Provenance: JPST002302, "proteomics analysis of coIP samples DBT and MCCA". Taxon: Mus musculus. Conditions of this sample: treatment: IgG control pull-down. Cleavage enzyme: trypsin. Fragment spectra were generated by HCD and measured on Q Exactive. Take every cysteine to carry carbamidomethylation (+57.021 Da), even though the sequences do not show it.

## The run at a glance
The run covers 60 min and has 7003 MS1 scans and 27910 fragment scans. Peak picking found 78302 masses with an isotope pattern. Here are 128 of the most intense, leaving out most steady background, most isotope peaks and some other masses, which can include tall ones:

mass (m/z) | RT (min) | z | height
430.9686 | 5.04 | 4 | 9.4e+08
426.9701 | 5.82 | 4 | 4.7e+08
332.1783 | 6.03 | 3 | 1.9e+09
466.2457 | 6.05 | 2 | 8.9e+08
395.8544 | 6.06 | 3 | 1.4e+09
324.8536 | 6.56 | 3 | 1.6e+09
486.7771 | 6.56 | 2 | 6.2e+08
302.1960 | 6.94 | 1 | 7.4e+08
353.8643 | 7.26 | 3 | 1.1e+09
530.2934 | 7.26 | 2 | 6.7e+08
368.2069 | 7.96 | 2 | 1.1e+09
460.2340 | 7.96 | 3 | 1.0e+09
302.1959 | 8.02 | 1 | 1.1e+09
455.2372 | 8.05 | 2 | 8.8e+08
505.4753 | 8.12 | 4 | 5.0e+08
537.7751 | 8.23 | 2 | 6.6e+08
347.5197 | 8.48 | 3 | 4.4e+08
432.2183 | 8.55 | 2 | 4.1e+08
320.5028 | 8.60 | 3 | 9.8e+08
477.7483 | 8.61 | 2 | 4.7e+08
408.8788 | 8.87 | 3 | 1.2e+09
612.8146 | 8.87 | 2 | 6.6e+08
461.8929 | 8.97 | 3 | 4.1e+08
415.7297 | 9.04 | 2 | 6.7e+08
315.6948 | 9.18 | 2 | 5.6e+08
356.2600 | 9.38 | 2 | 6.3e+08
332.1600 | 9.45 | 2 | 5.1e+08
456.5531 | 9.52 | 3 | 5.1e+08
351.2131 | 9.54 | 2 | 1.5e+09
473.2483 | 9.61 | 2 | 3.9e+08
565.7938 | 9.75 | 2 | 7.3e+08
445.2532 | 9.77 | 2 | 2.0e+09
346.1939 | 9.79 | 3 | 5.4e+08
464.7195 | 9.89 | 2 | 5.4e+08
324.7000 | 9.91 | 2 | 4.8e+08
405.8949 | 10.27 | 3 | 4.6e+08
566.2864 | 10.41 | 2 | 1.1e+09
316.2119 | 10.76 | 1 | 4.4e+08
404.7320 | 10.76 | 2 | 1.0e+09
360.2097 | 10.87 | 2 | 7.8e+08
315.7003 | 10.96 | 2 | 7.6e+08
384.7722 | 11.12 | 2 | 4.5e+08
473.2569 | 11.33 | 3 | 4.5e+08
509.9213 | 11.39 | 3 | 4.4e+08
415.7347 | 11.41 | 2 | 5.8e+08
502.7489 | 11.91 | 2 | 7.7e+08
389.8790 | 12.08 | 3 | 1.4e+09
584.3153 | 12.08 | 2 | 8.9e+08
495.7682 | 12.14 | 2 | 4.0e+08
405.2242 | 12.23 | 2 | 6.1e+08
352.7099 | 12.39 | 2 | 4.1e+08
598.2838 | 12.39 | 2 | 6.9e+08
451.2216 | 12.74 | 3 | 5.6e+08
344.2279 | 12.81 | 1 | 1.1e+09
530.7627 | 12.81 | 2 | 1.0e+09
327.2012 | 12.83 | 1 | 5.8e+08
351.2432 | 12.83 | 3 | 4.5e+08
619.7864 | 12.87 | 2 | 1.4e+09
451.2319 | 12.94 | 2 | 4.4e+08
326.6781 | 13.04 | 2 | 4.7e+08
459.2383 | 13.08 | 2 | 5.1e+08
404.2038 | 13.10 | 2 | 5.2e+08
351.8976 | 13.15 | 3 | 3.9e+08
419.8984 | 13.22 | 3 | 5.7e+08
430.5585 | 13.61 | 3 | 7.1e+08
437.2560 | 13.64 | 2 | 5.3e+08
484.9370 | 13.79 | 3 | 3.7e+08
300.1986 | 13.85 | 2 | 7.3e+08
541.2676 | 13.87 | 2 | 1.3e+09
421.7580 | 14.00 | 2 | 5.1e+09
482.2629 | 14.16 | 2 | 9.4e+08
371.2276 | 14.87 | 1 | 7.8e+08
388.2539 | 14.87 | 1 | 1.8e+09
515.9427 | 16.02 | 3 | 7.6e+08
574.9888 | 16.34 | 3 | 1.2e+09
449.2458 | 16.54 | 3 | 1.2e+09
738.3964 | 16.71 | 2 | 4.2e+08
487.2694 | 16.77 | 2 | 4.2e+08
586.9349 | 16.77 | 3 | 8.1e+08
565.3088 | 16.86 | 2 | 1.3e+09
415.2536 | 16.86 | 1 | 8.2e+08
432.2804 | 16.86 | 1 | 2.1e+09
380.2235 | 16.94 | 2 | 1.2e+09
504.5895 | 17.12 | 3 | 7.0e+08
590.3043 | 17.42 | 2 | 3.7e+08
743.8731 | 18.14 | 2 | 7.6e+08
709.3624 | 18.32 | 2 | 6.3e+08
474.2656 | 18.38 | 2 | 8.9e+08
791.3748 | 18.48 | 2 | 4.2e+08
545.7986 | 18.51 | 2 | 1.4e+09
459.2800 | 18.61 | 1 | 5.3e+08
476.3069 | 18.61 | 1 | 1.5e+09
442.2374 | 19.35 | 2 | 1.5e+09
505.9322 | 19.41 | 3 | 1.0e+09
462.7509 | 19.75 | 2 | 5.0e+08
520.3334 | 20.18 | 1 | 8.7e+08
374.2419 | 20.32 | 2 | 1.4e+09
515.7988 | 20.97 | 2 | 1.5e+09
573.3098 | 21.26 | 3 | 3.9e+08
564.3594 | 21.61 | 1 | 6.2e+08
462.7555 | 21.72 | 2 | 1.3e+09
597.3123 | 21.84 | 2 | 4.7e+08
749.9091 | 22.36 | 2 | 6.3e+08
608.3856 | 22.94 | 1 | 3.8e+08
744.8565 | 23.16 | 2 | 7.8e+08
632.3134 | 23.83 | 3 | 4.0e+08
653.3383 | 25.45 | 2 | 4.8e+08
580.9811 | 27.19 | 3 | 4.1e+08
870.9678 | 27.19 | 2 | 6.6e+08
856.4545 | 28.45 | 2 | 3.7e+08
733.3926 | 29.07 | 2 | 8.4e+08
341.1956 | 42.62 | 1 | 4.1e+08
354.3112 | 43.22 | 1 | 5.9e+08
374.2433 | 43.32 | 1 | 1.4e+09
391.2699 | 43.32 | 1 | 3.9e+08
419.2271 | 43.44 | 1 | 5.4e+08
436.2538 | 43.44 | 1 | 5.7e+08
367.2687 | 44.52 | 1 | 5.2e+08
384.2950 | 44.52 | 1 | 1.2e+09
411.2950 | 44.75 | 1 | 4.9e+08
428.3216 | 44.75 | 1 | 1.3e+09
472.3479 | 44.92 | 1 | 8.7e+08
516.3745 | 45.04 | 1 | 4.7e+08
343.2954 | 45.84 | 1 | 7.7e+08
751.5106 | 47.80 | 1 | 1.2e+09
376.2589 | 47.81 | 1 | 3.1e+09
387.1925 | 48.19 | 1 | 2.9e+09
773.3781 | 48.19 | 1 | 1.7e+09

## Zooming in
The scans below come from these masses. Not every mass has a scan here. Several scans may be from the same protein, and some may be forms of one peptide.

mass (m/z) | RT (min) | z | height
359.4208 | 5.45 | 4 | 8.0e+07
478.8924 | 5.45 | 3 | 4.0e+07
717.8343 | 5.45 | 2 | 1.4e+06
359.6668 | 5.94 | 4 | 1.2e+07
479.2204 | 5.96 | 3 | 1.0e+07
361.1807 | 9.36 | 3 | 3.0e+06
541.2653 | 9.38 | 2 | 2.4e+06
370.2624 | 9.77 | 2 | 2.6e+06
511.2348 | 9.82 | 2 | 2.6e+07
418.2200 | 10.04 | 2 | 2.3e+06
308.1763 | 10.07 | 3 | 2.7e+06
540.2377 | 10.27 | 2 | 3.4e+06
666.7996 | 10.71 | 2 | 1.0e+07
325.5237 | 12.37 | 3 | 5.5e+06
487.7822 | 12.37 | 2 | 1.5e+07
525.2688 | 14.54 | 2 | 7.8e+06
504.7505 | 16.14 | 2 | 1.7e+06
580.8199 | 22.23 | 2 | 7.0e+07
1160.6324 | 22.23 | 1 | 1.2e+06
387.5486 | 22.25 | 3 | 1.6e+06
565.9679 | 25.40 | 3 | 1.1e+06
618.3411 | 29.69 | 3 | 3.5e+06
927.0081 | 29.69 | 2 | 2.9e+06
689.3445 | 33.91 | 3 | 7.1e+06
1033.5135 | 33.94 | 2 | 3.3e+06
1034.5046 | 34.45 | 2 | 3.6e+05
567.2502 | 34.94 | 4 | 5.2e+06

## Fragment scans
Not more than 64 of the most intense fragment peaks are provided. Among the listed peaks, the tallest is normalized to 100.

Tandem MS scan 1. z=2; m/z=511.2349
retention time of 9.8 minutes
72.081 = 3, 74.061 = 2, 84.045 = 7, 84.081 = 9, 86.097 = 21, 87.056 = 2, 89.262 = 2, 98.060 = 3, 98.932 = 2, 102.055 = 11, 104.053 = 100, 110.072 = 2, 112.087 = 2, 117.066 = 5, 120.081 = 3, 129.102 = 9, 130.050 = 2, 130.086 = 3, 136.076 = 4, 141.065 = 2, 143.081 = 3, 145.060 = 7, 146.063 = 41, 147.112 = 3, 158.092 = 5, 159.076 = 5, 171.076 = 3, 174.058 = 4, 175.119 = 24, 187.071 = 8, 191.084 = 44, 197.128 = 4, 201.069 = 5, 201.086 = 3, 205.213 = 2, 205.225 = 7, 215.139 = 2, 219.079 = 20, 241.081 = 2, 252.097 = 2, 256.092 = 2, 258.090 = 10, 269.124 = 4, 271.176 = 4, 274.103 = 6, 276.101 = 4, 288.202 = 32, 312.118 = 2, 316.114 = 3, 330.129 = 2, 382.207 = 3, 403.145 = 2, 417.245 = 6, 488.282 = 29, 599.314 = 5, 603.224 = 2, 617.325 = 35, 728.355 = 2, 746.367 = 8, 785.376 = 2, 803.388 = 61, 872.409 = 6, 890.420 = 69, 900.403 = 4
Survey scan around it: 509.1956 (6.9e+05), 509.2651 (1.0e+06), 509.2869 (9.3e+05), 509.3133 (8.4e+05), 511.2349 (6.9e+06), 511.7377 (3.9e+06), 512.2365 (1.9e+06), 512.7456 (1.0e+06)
Explained peaks: 84.045 (immonium E-H2O), 86.097 (immonium L/I), 102.055 (immonium E), 104.053 (immonium M), 112.087 (immonium R-NH3), 117.066 (internal SG-CO), 145.060 (internal SG), 158.092 (y1-NH3), 159.076 (internal GE-CO), 175.119 (y1), 187.071 (internal GE), 191.084 (a2), 201.069 (b2-H2O), 201.086 (internal EA), 219.079 (b2), 256.092 (internal SGE-H2O), 258.090 (b3-H2O), 271.176 (y2-NH3), 274.103 (internal SGE), 276.101 (b3), 288.202 (y2), 312.118 (internal EEA-H2O), 316.114 (internal GEE), 330.129 (internal EEA), 403.145 (internal SGEE), 417.245 (y3), 488.282 (y4), 599.314 (y5-H2O), 617.325 (y5), 728.355 (y6-H2O), 746.367 (y6), 785.376 (y7-H2O), 803.388 (y7), 872.409 (y8-H2O), 890.420 (y8)
Possible sequences: {"MSGEEAEIR": "99%"}

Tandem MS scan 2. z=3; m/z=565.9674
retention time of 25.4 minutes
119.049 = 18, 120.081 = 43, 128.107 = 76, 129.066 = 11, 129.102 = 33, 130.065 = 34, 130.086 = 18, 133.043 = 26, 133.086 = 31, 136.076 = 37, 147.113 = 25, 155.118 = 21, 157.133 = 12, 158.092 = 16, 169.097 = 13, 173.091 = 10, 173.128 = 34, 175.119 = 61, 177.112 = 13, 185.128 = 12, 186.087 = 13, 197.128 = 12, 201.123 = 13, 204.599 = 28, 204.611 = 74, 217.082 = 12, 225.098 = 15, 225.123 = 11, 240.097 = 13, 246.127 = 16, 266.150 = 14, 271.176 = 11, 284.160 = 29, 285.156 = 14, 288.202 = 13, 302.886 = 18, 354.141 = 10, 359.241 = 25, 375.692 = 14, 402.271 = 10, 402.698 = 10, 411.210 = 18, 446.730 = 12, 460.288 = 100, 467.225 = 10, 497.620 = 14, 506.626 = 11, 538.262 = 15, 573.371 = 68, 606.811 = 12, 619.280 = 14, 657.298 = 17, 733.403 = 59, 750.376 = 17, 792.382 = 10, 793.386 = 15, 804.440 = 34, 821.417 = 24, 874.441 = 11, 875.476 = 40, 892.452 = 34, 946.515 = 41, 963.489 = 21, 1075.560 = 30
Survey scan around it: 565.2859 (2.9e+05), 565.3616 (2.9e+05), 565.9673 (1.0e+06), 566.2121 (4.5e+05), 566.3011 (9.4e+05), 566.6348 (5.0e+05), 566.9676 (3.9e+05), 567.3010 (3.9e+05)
Explained peaks: 128.107 (a1), 133.043 (immonium C(cam)), 157.133 (internal AL-CO), 158.092 (y1-NH3), 173.091 (internal TA), 173.128 (internal IS-CO), 175.119 (y1), 185.128 (internal AL), 201.123 (internal IS), 225.098 (internal SH), 266.150 (b2-H2O), 271.176 (y2-NH3), 284.160 (b2), 288.202 (y2), 354.141 (internal SHE), 359.241 (y3), 375.692 (b6++), 402.698 (b7-NH3++), 411.210 (b7++), 446.730 (b8++), 460.288 (y4), 467.225 (internal ISHE), 573.371 (y5), 606.811 (y11++), 733.403 (y6), 750.376 (b6), 804.440 (y7), 821.417 (b7), 874.441 (b8-H2O), 875.476 (y8), 892.452 (b8), 946.515 (y9), 963.489 (b9), 1075.560 (y10)
Possible sequences: {"(+42.01)-LQISHEAAACITALR": "85%"}

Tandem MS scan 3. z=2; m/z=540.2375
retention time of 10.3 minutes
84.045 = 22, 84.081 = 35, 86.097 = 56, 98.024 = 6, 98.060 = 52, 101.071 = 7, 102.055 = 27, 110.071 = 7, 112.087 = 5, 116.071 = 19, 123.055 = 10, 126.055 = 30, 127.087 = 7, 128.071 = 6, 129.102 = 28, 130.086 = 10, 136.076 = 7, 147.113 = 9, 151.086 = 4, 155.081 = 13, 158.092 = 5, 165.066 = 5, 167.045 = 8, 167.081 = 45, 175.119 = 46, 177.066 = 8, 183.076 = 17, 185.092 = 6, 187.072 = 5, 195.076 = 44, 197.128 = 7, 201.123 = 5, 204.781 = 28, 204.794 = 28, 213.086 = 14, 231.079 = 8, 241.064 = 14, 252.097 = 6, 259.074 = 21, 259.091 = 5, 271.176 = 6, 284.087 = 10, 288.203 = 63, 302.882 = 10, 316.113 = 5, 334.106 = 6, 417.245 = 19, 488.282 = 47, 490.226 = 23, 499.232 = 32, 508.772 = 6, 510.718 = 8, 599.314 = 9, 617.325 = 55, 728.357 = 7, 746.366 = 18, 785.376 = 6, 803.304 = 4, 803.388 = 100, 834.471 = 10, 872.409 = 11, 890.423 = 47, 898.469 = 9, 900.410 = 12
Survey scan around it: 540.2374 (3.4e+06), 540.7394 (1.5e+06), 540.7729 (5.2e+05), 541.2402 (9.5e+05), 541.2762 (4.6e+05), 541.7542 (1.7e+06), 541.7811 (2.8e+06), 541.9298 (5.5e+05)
Compared with scan 1, this peptide measures about 58.01 Da heavier. Recurring here: scan 1's y1, y2, y3, y4, y5, y6, y7 and y8. Moved by the same mass: that scan's b3 to 334.106.
Explained peaks: 84.045 (immonium E-H2O), 86.097 (immonium L/I), 102.055 (immonium E), 112.087 (immonium R-NH3), 158.092 (y1-NH3), 175.119 (y1), 187.072 (internal GE), 213.086 (b2-CH4SO), 259.074 (b2-H2O), 259.091 (internal EE), 271.176 (y2-NH3), 288.203 (y2), 316.113 (internal GEE), 334.106 (b3), 417.245 (y3), 488.282 (y4), 599.314 (y5-H2O), 617.325 (y5), 728.357 (y6-H2O), 746.366 (y6), 785.376 (y7-H2O), 803.388 (y7), 872.409 (y8-H2O), 890.423 (y8)
Possible sequences: {"(+42.01)-M(+15.99)SGEEAEIR": "90%"}

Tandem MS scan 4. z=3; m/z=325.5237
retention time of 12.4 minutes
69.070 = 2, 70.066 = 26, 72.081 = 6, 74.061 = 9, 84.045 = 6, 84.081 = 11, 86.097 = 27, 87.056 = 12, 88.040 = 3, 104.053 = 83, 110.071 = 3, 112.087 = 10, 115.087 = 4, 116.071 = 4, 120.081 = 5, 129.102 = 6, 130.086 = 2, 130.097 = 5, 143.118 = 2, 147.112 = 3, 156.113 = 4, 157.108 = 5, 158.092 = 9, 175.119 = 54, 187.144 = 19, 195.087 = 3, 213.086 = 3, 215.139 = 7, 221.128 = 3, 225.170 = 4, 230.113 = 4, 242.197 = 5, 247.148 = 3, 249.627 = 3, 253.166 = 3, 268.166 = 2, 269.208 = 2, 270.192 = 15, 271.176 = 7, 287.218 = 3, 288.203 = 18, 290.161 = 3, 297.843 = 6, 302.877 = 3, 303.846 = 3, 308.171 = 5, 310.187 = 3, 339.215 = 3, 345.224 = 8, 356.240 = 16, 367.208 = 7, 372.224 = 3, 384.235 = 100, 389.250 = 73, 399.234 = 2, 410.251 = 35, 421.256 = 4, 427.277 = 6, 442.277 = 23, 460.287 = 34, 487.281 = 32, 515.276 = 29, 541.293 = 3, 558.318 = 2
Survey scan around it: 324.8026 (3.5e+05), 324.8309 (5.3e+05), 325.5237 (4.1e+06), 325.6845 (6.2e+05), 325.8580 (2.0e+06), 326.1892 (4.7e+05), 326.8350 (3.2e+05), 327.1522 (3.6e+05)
Explained peaks: 74.061 (immonium T), 86.097 (immonium L/I), 87.056 (immonium N), 104.053 (immonium M), 112.087 (immonium R-NH3), 157.108 (y1-H2O), 158.092 (y1-NH3), 175.119 (y1), 187.144 (internal TL-CO), 215.139 (internal TL), 242.197 (a2), 249.627 (b4-NH3++), 253.166 (b2-NH3), 270.192 (b2), 271.176 (y2-NH3), 288.203 (y2), 356.240 (a3), 367.208 (b3-NH3), 372.224 (y3-NH3), 384.235 (b3), 389.250 (y3), 442.277 (y4-H2O), 460.287 (y4), 487.281 (a4), 515.276 (b4)
Possible sequences: {"RLNMATLR": "99%"}

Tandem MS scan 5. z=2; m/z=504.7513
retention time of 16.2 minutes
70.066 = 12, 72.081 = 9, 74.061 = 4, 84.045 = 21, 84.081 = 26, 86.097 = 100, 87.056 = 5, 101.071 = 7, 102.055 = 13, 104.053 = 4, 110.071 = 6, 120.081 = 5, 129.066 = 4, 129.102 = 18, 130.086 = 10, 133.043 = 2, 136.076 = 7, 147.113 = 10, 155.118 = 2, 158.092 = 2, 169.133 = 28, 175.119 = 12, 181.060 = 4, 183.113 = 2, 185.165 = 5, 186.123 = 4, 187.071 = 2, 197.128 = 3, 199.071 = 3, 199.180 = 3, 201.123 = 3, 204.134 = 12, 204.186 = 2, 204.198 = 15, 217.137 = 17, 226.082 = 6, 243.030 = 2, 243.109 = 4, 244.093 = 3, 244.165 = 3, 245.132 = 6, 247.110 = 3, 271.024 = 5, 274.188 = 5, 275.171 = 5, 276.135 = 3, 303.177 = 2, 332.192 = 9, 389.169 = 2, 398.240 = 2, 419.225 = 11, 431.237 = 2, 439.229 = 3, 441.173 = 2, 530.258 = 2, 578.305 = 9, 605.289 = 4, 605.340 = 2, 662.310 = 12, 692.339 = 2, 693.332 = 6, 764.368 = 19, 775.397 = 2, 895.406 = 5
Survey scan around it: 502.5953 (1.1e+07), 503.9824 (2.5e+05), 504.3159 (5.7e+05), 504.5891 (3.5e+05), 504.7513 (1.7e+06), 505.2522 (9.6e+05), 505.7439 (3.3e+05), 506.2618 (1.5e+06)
Explained peaks: 84.045 (immonium Q-NH3), 86.097 (immonium L/I), 101.071 (immonium Q), 104.053 (immonium M), 120.081 (immonium F), 158.092 (y1-NH3), 175.119 (y1), 217.137 (a2), 245.132 (b2), 303.177 (y3), 431.237 (y4), 578.305 (y5), 693.332 (y6), 764.368 (y7), 895.406 (y8)
Possible sequences: {"LMADFQAGR": "99%"}

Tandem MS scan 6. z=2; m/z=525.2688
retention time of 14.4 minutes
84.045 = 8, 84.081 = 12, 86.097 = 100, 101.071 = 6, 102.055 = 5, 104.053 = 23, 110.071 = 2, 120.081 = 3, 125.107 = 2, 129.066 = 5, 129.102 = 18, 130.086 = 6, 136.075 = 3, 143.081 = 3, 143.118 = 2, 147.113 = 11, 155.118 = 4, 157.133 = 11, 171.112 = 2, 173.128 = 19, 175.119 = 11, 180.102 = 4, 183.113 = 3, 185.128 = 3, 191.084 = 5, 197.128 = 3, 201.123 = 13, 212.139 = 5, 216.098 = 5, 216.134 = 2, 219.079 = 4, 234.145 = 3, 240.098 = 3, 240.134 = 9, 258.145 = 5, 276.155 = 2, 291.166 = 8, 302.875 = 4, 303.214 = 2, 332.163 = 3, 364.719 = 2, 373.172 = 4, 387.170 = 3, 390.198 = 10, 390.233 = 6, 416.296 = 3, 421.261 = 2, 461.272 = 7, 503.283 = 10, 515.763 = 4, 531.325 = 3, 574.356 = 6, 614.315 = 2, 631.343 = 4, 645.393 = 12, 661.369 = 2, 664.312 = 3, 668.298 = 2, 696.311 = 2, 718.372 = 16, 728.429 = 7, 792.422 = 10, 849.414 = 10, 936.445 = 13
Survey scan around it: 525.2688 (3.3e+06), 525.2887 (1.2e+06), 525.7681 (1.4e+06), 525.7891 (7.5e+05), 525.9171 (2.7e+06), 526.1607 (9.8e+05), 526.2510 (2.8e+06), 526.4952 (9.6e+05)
Explained peaks: 84.045 (immonium E-H2O), 84.081 (immonium K-NH3), 86.097 (immonium L/I), 101.071 (immonium Q), 102.055 (immonium E), 104.053 (immonium M), 129.102 (y1-H2O), 130.086 (y1-NH3), 147.113 (y1), 173.128 (a2), 183.113 (b2-H2O), 191.084 (internal SM-CO), 201.123 (b2), 216.098 (internal SQ), 219.079 (internal SM), 258.145 (y2-H2O), 276.155 (y2), 332.163 (b3), 373.172 (y3-NH3), 390.198 (y3), 503.283 (y4), 614.315 (y5-NH3), 631.343 (y5), 718.372 (y6), 849.414 (y7), 936.445 (y8)
Possible sequences: {"LSMSQLNEK": "99%"}
Apparently also in the isolation window: GSIM(+15.99)ALAVGSK, charge 2, m/z 525.29; its peaks: 234.145 (y2), 291.166 (y3), 390.233 (y4), 461.272 (y5), 574.356 (y6), 645.393 (y7)

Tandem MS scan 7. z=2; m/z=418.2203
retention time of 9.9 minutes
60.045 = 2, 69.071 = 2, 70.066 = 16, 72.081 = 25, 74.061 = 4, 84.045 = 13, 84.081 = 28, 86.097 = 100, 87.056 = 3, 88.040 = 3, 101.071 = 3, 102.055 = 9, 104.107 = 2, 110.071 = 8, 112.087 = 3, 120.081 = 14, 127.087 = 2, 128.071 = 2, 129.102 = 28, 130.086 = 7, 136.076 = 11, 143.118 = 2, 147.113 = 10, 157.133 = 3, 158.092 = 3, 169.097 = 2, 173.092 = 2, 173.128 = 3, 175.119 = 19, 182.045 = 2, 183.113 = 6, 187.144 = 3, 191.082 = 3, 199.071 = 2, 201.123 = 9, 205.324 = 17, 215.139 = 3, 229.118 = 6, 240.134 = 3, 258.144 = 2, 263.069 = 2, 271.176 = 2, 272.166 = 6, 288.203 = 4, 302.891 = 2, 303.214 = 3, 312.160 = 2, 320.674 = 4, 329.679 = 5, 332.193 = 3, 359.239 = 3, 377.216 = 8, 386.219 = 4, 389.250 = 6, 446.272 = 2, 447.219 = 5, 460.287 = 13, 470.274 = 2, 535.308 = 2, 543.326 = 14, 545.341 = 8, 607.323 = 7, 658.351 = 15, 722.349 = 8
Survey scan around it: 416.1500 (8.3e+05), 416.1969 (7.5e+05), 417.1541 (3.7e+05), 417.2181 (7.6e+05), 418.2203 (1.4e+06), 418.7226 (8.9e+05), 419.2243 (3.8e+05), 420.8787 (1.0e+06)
Relative to scan 4, this peptide measures about 139.12 Da lighter. Recurring here: scan 4's y1, y2, y3 and y4.
Explained peaks: 74.061 (immonium T), 86.097 (immonium L/I), 112.087 (immonium R-NH3), 158.092 (y1-NH3), 175.119 (y1), 201.123 (a2), 229.118 (b2), 271.176 (y2-NH3), 288.203 (y2), 386.219 (p-CH4SO++), 389.250 (y3), 460.287 (y4), 543.326 (y5-CH4SO), 607.323 (y5), 658.351 (y6-CH4SO), 722.349 (y6)
Possible sequences: {"LN(+0.98)M(+15.99)ATLR": "99%"}

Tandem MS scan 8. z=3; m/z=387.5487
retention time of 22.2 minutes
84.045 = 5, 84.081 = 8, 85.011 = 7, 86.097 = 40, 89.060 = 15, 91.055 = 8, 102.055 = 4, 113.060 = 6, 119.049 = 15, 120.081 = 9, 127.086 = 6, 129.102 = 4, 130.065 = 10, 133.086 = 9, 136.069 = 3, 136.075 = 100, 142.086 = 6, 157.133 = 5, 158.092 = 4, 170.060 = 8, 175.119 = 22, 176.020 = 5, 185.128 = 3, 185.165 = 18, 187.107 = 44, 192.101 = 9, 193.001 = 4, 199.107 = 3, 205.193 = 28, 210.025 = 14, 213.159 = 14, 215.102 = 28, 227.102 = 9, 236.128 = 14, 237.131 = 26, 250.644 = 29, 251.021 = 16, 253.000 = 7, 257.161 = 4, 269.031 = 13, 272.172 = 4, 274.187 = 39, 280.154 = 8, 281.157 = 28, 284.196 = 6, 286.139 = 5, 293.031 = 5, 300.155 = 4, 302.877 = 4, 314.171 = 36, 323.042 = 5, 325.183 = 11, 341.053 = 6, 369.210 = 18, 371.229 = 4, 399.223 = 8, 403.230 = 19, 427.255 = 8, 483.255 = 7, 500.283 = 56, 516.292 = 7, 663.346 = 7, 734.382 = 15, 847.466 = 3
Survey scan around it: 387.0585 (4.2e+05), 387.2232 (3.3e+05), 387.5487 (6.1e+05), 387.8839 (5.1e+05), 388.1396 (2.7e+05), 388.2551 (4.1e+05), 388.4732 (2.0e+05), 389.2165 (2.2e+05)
Explained peaks: 84.045 (immonium E-H2O), 86.097 (immonium L/I), 102.055 (immonium E), 136.075 (immonium Y), 157.133 (internal LA-CO), 158.092 (y1-NH3), 175.119 (y1), 185.128 (internal LA), 185.165 (internal VL-CO), 187.107 (a2), 199.107 (internal PE-CO), 213.159 (internal VL), 215.102 (b2), 227.102 (internal PE), 250.644 (y4++), 257.161 (y2-NH3), 274.187 (y2), 284.196 (internal VLA), 314.171 (b3), 403.230 (y3), 427.255 (b4), 483.255 (y4-NH3), 500.283 (y4), 663.346 (y5), 734.382 (y6), 847.466 (y7)
Possible sequences: {"DVVLAYPEVR": "99%"}

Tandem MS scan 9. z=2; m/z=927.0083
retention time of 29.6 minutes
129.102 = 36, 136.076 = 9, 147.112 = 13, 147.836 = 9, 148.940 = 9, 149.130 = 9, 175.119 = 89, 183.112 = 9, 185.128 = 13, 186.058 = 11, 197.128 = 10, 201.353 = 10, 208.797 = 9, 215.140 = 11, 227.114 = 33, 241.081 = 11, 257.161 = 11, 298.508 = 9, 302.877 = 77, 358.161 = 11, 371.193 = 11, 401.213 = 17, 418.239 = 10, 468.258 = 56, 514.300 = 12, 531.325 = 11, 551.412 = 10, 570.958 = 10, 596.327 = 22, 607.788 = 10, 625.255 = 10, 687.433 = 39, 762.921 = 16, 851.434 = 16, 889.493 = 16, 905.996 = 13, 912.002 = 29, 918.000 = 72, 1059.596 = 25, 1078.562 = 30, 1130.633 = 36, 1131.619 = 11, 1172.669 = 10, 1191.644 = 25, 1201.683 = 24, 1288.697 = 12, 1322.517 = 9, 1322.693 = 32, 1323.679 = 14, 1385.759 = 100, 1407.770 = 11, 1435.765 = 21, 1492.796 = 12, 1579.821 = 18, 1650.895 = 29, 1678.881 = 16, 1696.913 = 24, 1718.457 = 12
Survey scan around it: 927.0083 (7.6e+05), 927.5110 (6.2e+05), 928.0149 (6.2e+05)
Explained peaks: 175.119 (y1), 197.128 (a2), 257.161 (y2-NH3), 401.213 (y4-NH3), 418.239 (y4), 468.258 (b4), 514.300 (y5-NH3), 531.325 (y5), 596.327 (b12++), 762.921 (y15-NH3++), 851.434 (b9), 889.493 (y8), 918.000 (p-H2O++), 1059.596 (y10), 1078.562 (b11), 1130.633 (y11), 1191.644 (b12), 1201.683 (y12), 1288.697 (y13), 1322.693 (b13), 1385.759 (y14), 1407.770 (a14), 1435.765 (b14), 1492.796 (b15), 1579.821 (b16), 1650.895 (a17), 1678.881 (b17)
Possible sequences: {"(-17.03)-QISRPSAAGINLMIGSVR": "99%"}

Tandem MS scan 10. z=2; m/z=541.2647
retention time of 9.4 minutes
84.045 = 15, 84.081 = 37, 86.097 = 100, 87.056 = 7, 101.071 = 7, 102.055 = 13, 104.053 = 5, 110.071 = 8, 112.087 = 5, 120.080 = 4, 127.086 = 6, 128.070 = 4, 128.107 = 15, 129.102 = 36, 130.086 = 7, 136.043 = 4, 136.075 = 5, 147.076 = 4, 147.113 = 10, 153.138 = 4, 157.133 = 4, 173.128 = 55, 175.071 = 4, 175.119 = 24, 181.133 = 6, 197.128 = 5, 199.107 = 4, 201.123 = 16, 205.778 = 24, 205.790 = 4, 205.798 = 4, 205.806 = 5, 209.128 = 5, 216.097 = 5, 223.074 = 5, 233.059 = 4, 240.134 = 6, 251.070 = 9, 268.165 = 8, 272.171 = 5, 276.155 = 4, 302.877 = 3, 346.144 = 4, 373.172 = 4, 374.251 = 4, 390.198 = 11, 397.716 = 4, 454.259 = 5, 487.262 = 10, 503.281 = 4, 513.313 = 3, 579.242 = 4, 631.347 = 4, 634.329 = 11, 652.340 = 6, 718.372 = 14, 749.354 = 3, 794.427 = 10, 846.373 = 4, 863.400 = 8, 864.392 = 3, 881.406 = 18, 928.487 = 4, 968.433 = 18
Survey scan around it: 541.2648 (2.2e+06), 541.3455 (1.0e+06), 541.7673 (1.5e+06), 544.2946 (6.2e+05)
Compared with scan 6, this peptide measures about 31.99 Da heavier. Recurring here: that scan's b2, y1, y2, y3, y4 and y6. Shifted by that mass: that scan's y7 to 881.406, y8 to 968.433.
Explained peaks: 84.045 (immonium E-H2O), 84.081 (immonium K-NH3), 86.097 (immonium L/I), 87.056 (immonium N), 101.071 (immonium Q), 102.055 (immonium E), 104.053 (immonium M), 129.102 (y1-H2O), 130.086 (y1-NH3), 147.113 (y1), 173.128 (a2), 201.123 (b2), 216.097 (internal SQ), 223.074 (internal SM(+31.99)-CO), 233.059 (internal SM(+31.99)-H2O), 251.070 (internal SM(+31.99)), 276.155 (y2), 346.144 (b3-H2O), 373.172 (y3-NH3), 390.198 (y3), 503.281 (y4), 579.242 (b5), 718.372 (y6), 881.406 (y7), 968.433 (y8)
Possible sequences: {"LSM(+31.99)SQLNEK": "90%"}

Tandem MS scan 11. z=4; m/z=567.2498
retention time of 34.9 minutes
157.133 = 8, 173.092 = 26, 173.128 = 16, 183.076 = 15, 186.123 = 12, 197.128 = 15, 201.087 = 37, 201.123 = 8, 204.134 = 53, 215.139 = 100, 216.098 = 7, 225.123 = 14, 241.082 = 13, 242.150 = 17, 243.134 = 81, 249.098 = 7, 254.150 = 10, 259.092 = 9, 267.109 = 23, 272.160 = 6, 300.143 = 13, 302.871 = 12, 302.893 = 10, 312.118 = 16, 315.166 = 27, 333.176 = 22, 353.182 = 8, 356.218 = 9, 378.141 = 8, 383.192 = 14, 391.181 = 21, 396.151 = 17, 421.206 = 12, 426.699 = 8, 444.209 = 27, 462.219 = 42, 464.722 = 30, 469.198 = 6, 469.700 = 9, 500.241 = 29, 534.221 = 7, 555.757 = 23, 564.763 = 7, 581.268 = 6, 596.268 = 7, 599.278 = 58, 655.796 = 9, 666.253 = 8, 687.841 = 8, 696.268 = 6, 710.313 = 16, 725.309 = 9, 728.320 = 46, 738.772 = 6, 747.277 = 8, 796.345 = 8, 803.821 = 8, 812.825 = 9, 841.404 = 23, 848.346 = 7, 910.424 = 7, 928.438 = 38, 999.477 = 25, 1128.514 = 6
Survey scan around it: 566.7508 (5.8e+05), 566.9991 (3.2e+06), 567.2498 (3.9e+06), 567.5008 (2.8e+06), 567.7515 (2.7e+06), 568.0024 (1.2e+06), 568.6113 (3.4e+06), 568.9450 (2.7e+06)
Explained peaks: 173.092 (internal EA-CO), 173.128 (internal SL-CO), 183.076 (internal EA-H2O), 186.123 (y2-H2O), 201.087 (internal EA), 201.123 (internal SL), 204.134 (y2), 215.139 (internal EL-CO), 225.123 (internal EL-H2O), 241.082 (internal EE-H2O), 242.150 (internal LQ), 243.134 (internal EL), 249.098 (internal EH-H2O), 254.150 (internal ASL-H2O), 259.092 (internal EE), 267.109 (internal EH), 272.160 (internal ASL), 300.143 (y5++), 315.166 (y3-H2O), 333.176 (y3), 378.141 (internal EHE-H2O), 396.151 (internal EHE), 421.206 (y7++), 444.209 (y4-H2O), 462.219 (y4), 464.722 (y8++), 500.241 (y9++), 555.757 (y10-H2O++), 564.763 (y10++), 581.268 (y5-H2O), 599.278 (y5), 655.796 (y12-H2O++), 710.313 (y6-H2O), 728.320 (y6), 841.404 (y7), 910.424 (y8-H2O), 928.438 (y8), 999.477 (y9), 1128.514 (y10)
Possible sequences: {"SELQAS(+79.97)LEEAEASLEHEEGK": "55%", "S(+79.97)ELQASLEEAEASLEHEEGK": "35%"}
The site of the modification is ambiguous.

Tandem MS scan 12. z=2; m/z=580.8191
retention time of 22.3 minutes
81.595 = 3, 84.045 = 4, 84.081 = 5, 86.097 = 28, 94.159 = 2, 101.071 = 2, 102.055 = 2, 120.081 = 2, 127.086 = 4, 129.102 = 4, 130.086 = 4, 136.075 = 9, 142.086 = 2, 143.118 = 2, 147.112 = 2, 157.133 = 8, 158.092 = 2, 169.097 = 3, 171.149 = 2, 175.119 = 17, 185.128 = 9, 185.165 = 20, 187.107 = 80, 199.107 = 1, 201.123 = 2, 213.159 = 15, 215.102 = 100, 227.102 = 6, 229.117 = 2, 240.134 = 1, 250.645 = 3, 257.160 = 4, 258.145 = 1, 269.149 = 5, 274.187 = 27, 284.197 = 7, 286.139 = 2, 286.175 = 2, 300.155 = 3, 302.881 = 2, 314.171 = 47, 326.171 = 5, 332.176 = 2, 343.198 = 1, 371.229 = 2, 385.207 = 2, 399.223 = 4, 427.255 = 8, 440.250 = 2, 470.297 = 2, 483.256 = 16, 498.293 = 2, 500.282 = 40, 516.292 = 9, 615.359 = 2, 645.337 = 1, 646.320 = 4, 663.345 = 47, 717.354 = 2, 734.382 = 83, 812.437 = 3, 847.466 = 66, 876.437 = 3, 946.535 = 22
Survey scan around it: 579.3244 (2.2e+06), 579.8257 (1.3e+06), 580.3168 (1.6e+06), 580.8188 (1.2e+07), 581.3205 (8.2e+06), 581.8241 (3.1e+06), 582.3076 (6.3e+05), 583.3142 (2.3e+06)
Same neutral mass as scan 8, at another charge and at about the same time. Recurring here: scan 8's b3, b4, y1, y2, y4, y5, y6 and y7.
Explained peaks: 84.045 (immonium E-H2O), 86.097 (immonium L/I), 102.055 (immonium E), 136.075 (immonium Y), 157.133 (internal LA-CO), 158.092 (y1-NH3), 175.119 (y1), 185.128 (internal LA), 185.165 (internal VL-CO), 187.107 (a2), 199.107 (internal PE-CO), 201.123 (internal EV-CO), 213.159 (internal VL), 215.102 (b2), 227.102 (internal PE), 229.117 (internal EV), 257.160 (y2-NH3), 274.187 (y2), 284.197 (internal VLA), 286.175 (a3), 314.171 (b3), 326.171 (internal PEV), 332.176 (y5++), 427.255 (b4), 470.297 (a5), 483.256 (y4-NH3), 498.293 (b5), 500.282 (y4), 645.337 (y5-H2O), 646.320 (y5-NH3), 663.345 (y5), 717.354 (y6-NH3), 734.382 (y6), 847.466 (y7), 946.535 (y8)
Possible sequences: {"DVVLAYPEVR": "99%"}

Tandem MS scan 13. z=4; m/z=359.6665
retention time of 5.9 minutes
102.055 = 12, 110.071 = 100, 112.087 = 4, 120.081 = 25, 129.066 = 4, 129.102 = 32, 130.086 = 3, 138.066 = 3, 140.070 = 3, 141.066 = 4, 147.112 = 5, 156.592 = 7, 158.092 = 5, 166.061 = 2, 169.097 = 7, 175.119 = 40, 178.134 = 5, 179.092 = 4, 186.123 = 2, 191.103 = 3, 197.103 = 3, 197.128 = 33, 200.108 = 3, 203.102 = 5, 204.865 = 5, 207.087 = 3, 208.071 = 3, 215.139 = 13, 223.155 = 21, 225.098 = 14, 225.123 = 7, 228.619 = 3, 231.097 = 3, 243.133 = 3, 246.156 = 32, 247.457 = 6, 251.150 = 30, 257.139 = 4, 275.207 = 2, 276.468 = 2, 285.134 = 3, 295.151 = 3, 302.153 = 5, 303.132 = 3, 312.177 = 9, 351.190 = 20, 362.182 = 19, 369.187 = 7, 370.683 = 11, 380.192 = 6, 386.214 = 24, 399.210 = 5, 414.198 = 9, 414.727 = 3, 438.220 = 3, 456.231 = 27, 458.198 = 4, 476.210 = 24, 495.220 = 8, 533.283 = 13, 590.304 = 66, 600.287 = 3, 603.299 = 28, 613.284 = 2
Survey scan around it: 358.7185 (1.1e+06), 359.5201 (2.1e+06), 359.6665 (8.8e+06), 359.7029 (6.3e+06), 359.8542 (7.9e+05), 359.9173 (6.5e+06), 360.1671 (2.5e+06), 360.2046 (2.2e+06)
Explained peaks: 102.055 (immonium E), 110.071 (immonium H), 112.087 (immonium R-NH3), 120.081 (immonium F), 156.592 (y2++), 158.092 (y1-NH3), 175.119 (y1), 191.103 (y3-H2O++), 197.103 (internal SH-CO), 200.108 (y3++), 207.087 (internal SH-H2O), 215.139 (internal LE-CO), 223.155 (a2), 225.098 (internal SH), 225.123 (internal LE-H2O), 228.619 (y4++), 243.133 (internal LE), 247.457 (y6+++), 251.150 (b2), 257.139 (internal HF-CO), 276.468 (y7+++), 285.134 (internal HF), 295.151 (y2-NH3), 302.153 (y5++), 312.177 (y2), 362.182 (b3-H2O), 370.683 (y6++), 380.192 (b3), 399.210 (y3), 414.198 (y7++), 438.220 (y4-H2O), 456.231 (y4), 495.220 (b4), 603.299 (y5)
Possible sequences: {"HLEN(+0.98)NSHFGSHR": "85%", "HLENN(+0.98)SHFGSHR": "10%"}
The site of the modification is ambiguous.

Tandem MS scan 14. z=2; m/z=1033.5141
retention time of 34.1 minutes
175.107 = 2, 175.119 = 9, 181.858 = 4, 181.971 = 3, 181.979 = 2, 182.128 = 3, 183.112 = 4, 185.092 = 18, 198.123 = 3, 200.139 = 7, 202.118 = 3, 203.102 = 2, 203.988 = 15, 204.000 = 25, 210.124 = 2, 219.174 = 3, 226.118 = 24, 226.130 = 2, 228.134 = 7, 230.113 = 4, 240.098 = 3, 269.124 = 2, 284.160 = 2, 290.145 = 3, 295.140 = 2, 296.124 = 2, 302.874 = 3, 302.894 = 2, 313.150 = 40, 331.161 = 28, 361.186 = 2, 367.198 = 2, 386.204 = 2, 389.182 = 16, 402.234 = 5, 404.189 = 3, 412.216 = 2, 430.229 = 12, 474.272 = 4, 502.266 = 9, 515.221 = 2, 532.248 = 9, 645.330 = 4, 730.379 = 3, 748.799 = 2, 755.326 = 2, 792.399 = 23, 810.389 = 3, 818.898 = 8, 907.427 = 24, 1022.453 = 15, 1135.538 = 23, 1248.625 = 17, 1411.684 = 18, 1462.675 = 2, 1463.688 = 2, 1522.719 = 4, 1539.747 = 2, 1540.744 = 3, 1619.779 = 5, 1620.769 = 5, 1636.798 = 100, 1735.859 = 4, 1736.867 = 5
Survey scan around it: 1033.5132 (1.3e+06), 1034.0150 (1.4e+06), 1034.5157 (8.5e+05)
Explained peaks: 175.107 (a2), 175.119 (y1), 185.092 (b2-H2O), 198.123 (internal PQ-CO), 200.139 (internal QV-CO), 202.118 (internal TQ-CO), 203.102 (b2), 226.118 (internal PQ), 228.134 (internal QV), 230.113 (internal TQ), 290.145 (y2), 313.150 (b3-H2O), 331.161 (b3), 389.182 (internal PQY), 402.234 (a4), 404.189 (y3), 412.216 (b4-H2O), 430.229 (b4), 502.266 (internal PQYI), 515.221 (y4-NH3), 532.248 (y4), 645.330 (y5), 730.379 (internal PQYILD), 792.399 (y6), 810.389 (y13-NH3++), 818.898 (y13++), 907.427 (y7), 1022.453 (y8), 1135.538 (y9), 1248.625 (y10), 1411.684 (y11), 1522.719 (y12-NH3), 1539.747 (y12), 1619.779 (y13-NH3), 1620.769 (y13-NH3 M+1), 1636.798 (y13), 1735.859 (y14), 1736.867 (y14 M+1)
Possible sequences: {"TTQVPQYILDDFIQNDR": "99%"}

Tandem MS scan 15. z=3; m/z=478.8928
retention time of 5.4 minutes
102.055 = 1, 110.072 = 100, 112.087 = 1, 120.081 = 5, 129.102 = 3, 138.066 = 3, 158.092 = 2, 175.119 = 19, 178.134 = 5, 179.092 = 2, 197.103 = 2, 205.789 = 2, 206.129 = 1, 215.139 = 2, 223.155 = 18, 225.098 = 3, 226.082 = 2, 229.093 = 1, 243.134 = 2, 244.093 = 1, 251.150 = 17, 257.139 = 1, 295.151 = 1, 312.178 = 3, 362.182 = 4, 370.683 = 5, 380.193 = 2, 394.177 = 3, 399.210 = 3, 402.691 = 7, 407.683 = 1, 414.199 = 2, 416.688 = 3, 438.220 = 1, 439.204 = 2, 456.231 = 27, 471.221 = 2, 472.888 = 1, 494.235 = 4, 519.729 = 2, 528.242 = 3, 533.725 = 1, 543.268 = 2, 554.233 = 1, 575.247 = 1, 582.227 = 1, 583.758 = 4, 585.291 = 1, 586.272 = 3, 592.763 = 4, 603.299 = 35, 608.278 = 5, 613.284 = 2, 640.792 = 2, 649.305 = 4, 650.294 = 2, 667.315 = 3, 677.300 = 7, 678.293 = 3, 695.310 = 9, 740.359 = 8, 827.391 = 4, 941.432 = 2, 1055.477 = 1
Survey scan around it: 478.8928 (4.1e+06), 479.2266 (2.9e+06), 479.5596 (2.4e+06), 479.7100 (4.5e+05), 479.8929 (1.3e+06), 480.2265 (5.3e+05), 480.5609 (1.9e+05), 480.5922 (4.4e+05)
Against scan 13, the neutral mass is about 0.98 Da lighter. The peaks in common include scan 13's b3, y1, y2, y3, y4, y5, y6++ and y7++. Shifted by that mass: that scan's b4 to 494.235.
Explained peaks: 102.055 (immonium E), 110.072 (immonium H), 112.087 (immonium R-NH3), 120.081 (immonium F), 158.092 (y1-NH3), 175.119 (y1), 197.103 (internal SH-CO), 215.139 (internal LE-CO), 223.155 (a2), 225.098 (internal SH), 226.082 (internal EN-H2O), 229.093 (internal NN), 243.134 (internal LE), 244.093 (internal EN), 251.150 (b2), 295.151 (y2-NH3), 312.178 (y2), 362.182 (b3-H2O), 370.683 (y6++), 380.193 (b3), 399.210 (y3), 407.683 (b7-H2O++), 414.199 (y7++), 416.688 (b7++), 438.220 (y4-H2O), 439.204 (y4-NH3), 456.231 (y4), 471.221 (y8++), 472.888 (p-H2O+++), 494.235 (b4), 519.729 (y9-NH3++), 528.242 (y9++), 583.758 (y10-H2O++), 585.291 (y5-H2O), 586.272 (y5-NH3), 592.763 (y10++), 603.299 (y5), 608.278 (b5), 640.792 (y11-NH3++), 649.305 (y11++), 667.315 (a6), 677.300 (b6-H2O), 695.310 (b6), 740.359 (y6), 827.391 (y7), 941.432 (y8), 1055.477 (y9)
Possible sequences: {"HLENNSHFGSHR": "99%"}

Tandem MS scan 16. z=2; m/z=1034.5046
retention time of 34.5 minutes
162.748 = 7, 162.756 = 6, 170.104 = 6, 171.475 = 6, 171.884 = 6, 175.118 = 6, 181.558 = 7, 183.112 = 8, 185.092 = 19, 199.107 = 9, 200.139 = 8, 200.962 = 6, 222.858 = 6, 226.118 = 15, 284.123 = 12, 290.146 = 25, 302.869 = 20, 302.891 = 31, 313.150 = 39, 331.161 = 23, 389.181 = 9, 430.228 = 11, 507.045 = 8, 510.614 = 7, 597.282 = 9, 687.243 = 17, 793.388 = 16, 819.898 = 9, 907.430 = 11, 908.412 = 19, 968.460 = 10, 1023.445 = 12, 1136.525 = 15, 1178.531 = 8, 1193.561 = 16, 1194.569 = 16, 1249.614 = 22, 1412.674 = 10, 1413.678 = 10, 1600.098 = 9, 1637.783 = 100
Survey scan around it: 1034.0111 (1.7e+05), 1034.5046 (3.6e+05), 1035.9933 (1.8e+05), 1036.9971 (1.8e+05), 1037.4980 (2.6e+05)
Explained peaks: 175.118 (y1), 185.092 (b2-H2O), 226.118 (internal PQ), 290.146 (y2), 313.150 (b3-H2O), 331.161 (b3), 389.181 (internal PQY), 430.228 (b4), 793.388 (y6), 908.412 (y7), 1023.445 (y8), 1136.525 (y9), 1249.614 (y10), 1412.674 (y11), 1413.678 (y11 M+1), 1637.783 (y13)
Possible sequences: {"TTQVPQYILDDFIQ(+0.98)NDR as its M+1 isotope": "90%"}

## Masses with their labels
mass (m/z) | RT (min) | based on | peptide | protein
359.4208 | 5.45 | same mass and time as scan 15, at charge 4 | HLENNSHFGSHR | Dhx9
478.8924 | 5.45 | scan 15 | HLENNSHFGSHR | Dhx9
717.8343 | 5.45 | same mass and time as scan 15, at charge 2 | HLENNSHFGSHR | Dhx9
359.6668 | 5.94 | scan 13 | HLEN(+0.98)NSHFGSHR (site uncertain) | Dhx9
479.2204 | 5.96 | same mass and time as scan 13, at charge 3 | HLEN(+0.98)NSHFGSHR (site uncertain) | Dhx9
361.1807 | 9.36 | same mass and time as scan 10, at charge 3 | LSM(+31.99)SQLNEK | Dhx9
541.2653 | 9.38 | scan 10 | LSM(+31.99)SQLNEK | Dhx9
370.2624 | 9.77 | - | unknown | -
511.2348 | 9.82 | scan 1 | MSGEEAEIR | Dhx9
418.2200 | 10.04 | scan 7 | LN(+0.98)M(+15.99)ATLR | Dhx9
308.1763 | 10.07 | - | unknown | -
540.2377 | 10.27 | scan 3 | (+42.01)-M(+15.99)SGEEAEIR | Dhx9
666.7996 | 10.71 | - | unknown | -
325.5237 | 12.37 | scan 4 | RLNMATLR | Dhx9
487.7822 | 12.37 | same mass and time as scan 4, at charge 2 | RLNMATLR | Dhx9
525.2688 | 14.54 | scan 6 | LSMSQLNEK | Dhx9
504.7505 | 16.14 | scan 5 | LMADFQAGR | Plec
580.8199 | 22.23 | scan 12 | DVVLAYPEVR | Dhx9
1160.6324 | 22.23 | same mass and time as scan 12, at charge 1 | DVVLAYPEVR | Dhx9
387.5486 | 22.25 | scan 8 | DVVLAYPEVR | Dhx9
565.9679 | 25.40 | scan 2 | (+42.01)-LQISHEAAACITALR | a variant or close relative of Dhx9
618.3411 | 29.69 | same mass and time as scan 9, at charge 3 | (-17.03)-QISRPSAAGINLMIGSVR | Dhx9
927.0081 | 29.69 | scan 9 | (-17.03)-QISRPSAAGINLMIGSVR | Dhx9
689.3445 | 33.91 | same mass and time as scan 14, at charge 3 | TTQVPQYILDDFIQNDR | Dhx9
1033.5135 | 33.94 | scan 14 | TTQVPQYILDDFIQNDR | Dhx9
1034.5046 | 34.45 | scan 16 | TTQVPQYILDDFIQ(+0.98)NDR as its M+1 isotope | Dhx9
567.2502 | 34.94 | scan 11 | SELQAS(+79.97)LEEAEASLEHEEGK (site uncertain) | Myh4

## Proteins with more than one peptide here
- Scans 1, 2, 3, 4, 6, 7, 8, 9, 10, 12, 13, 14, 15 and 16: 9 peptides of ATP-dependent RNA helicase A (Dhx9, O70133) or of its close relatives.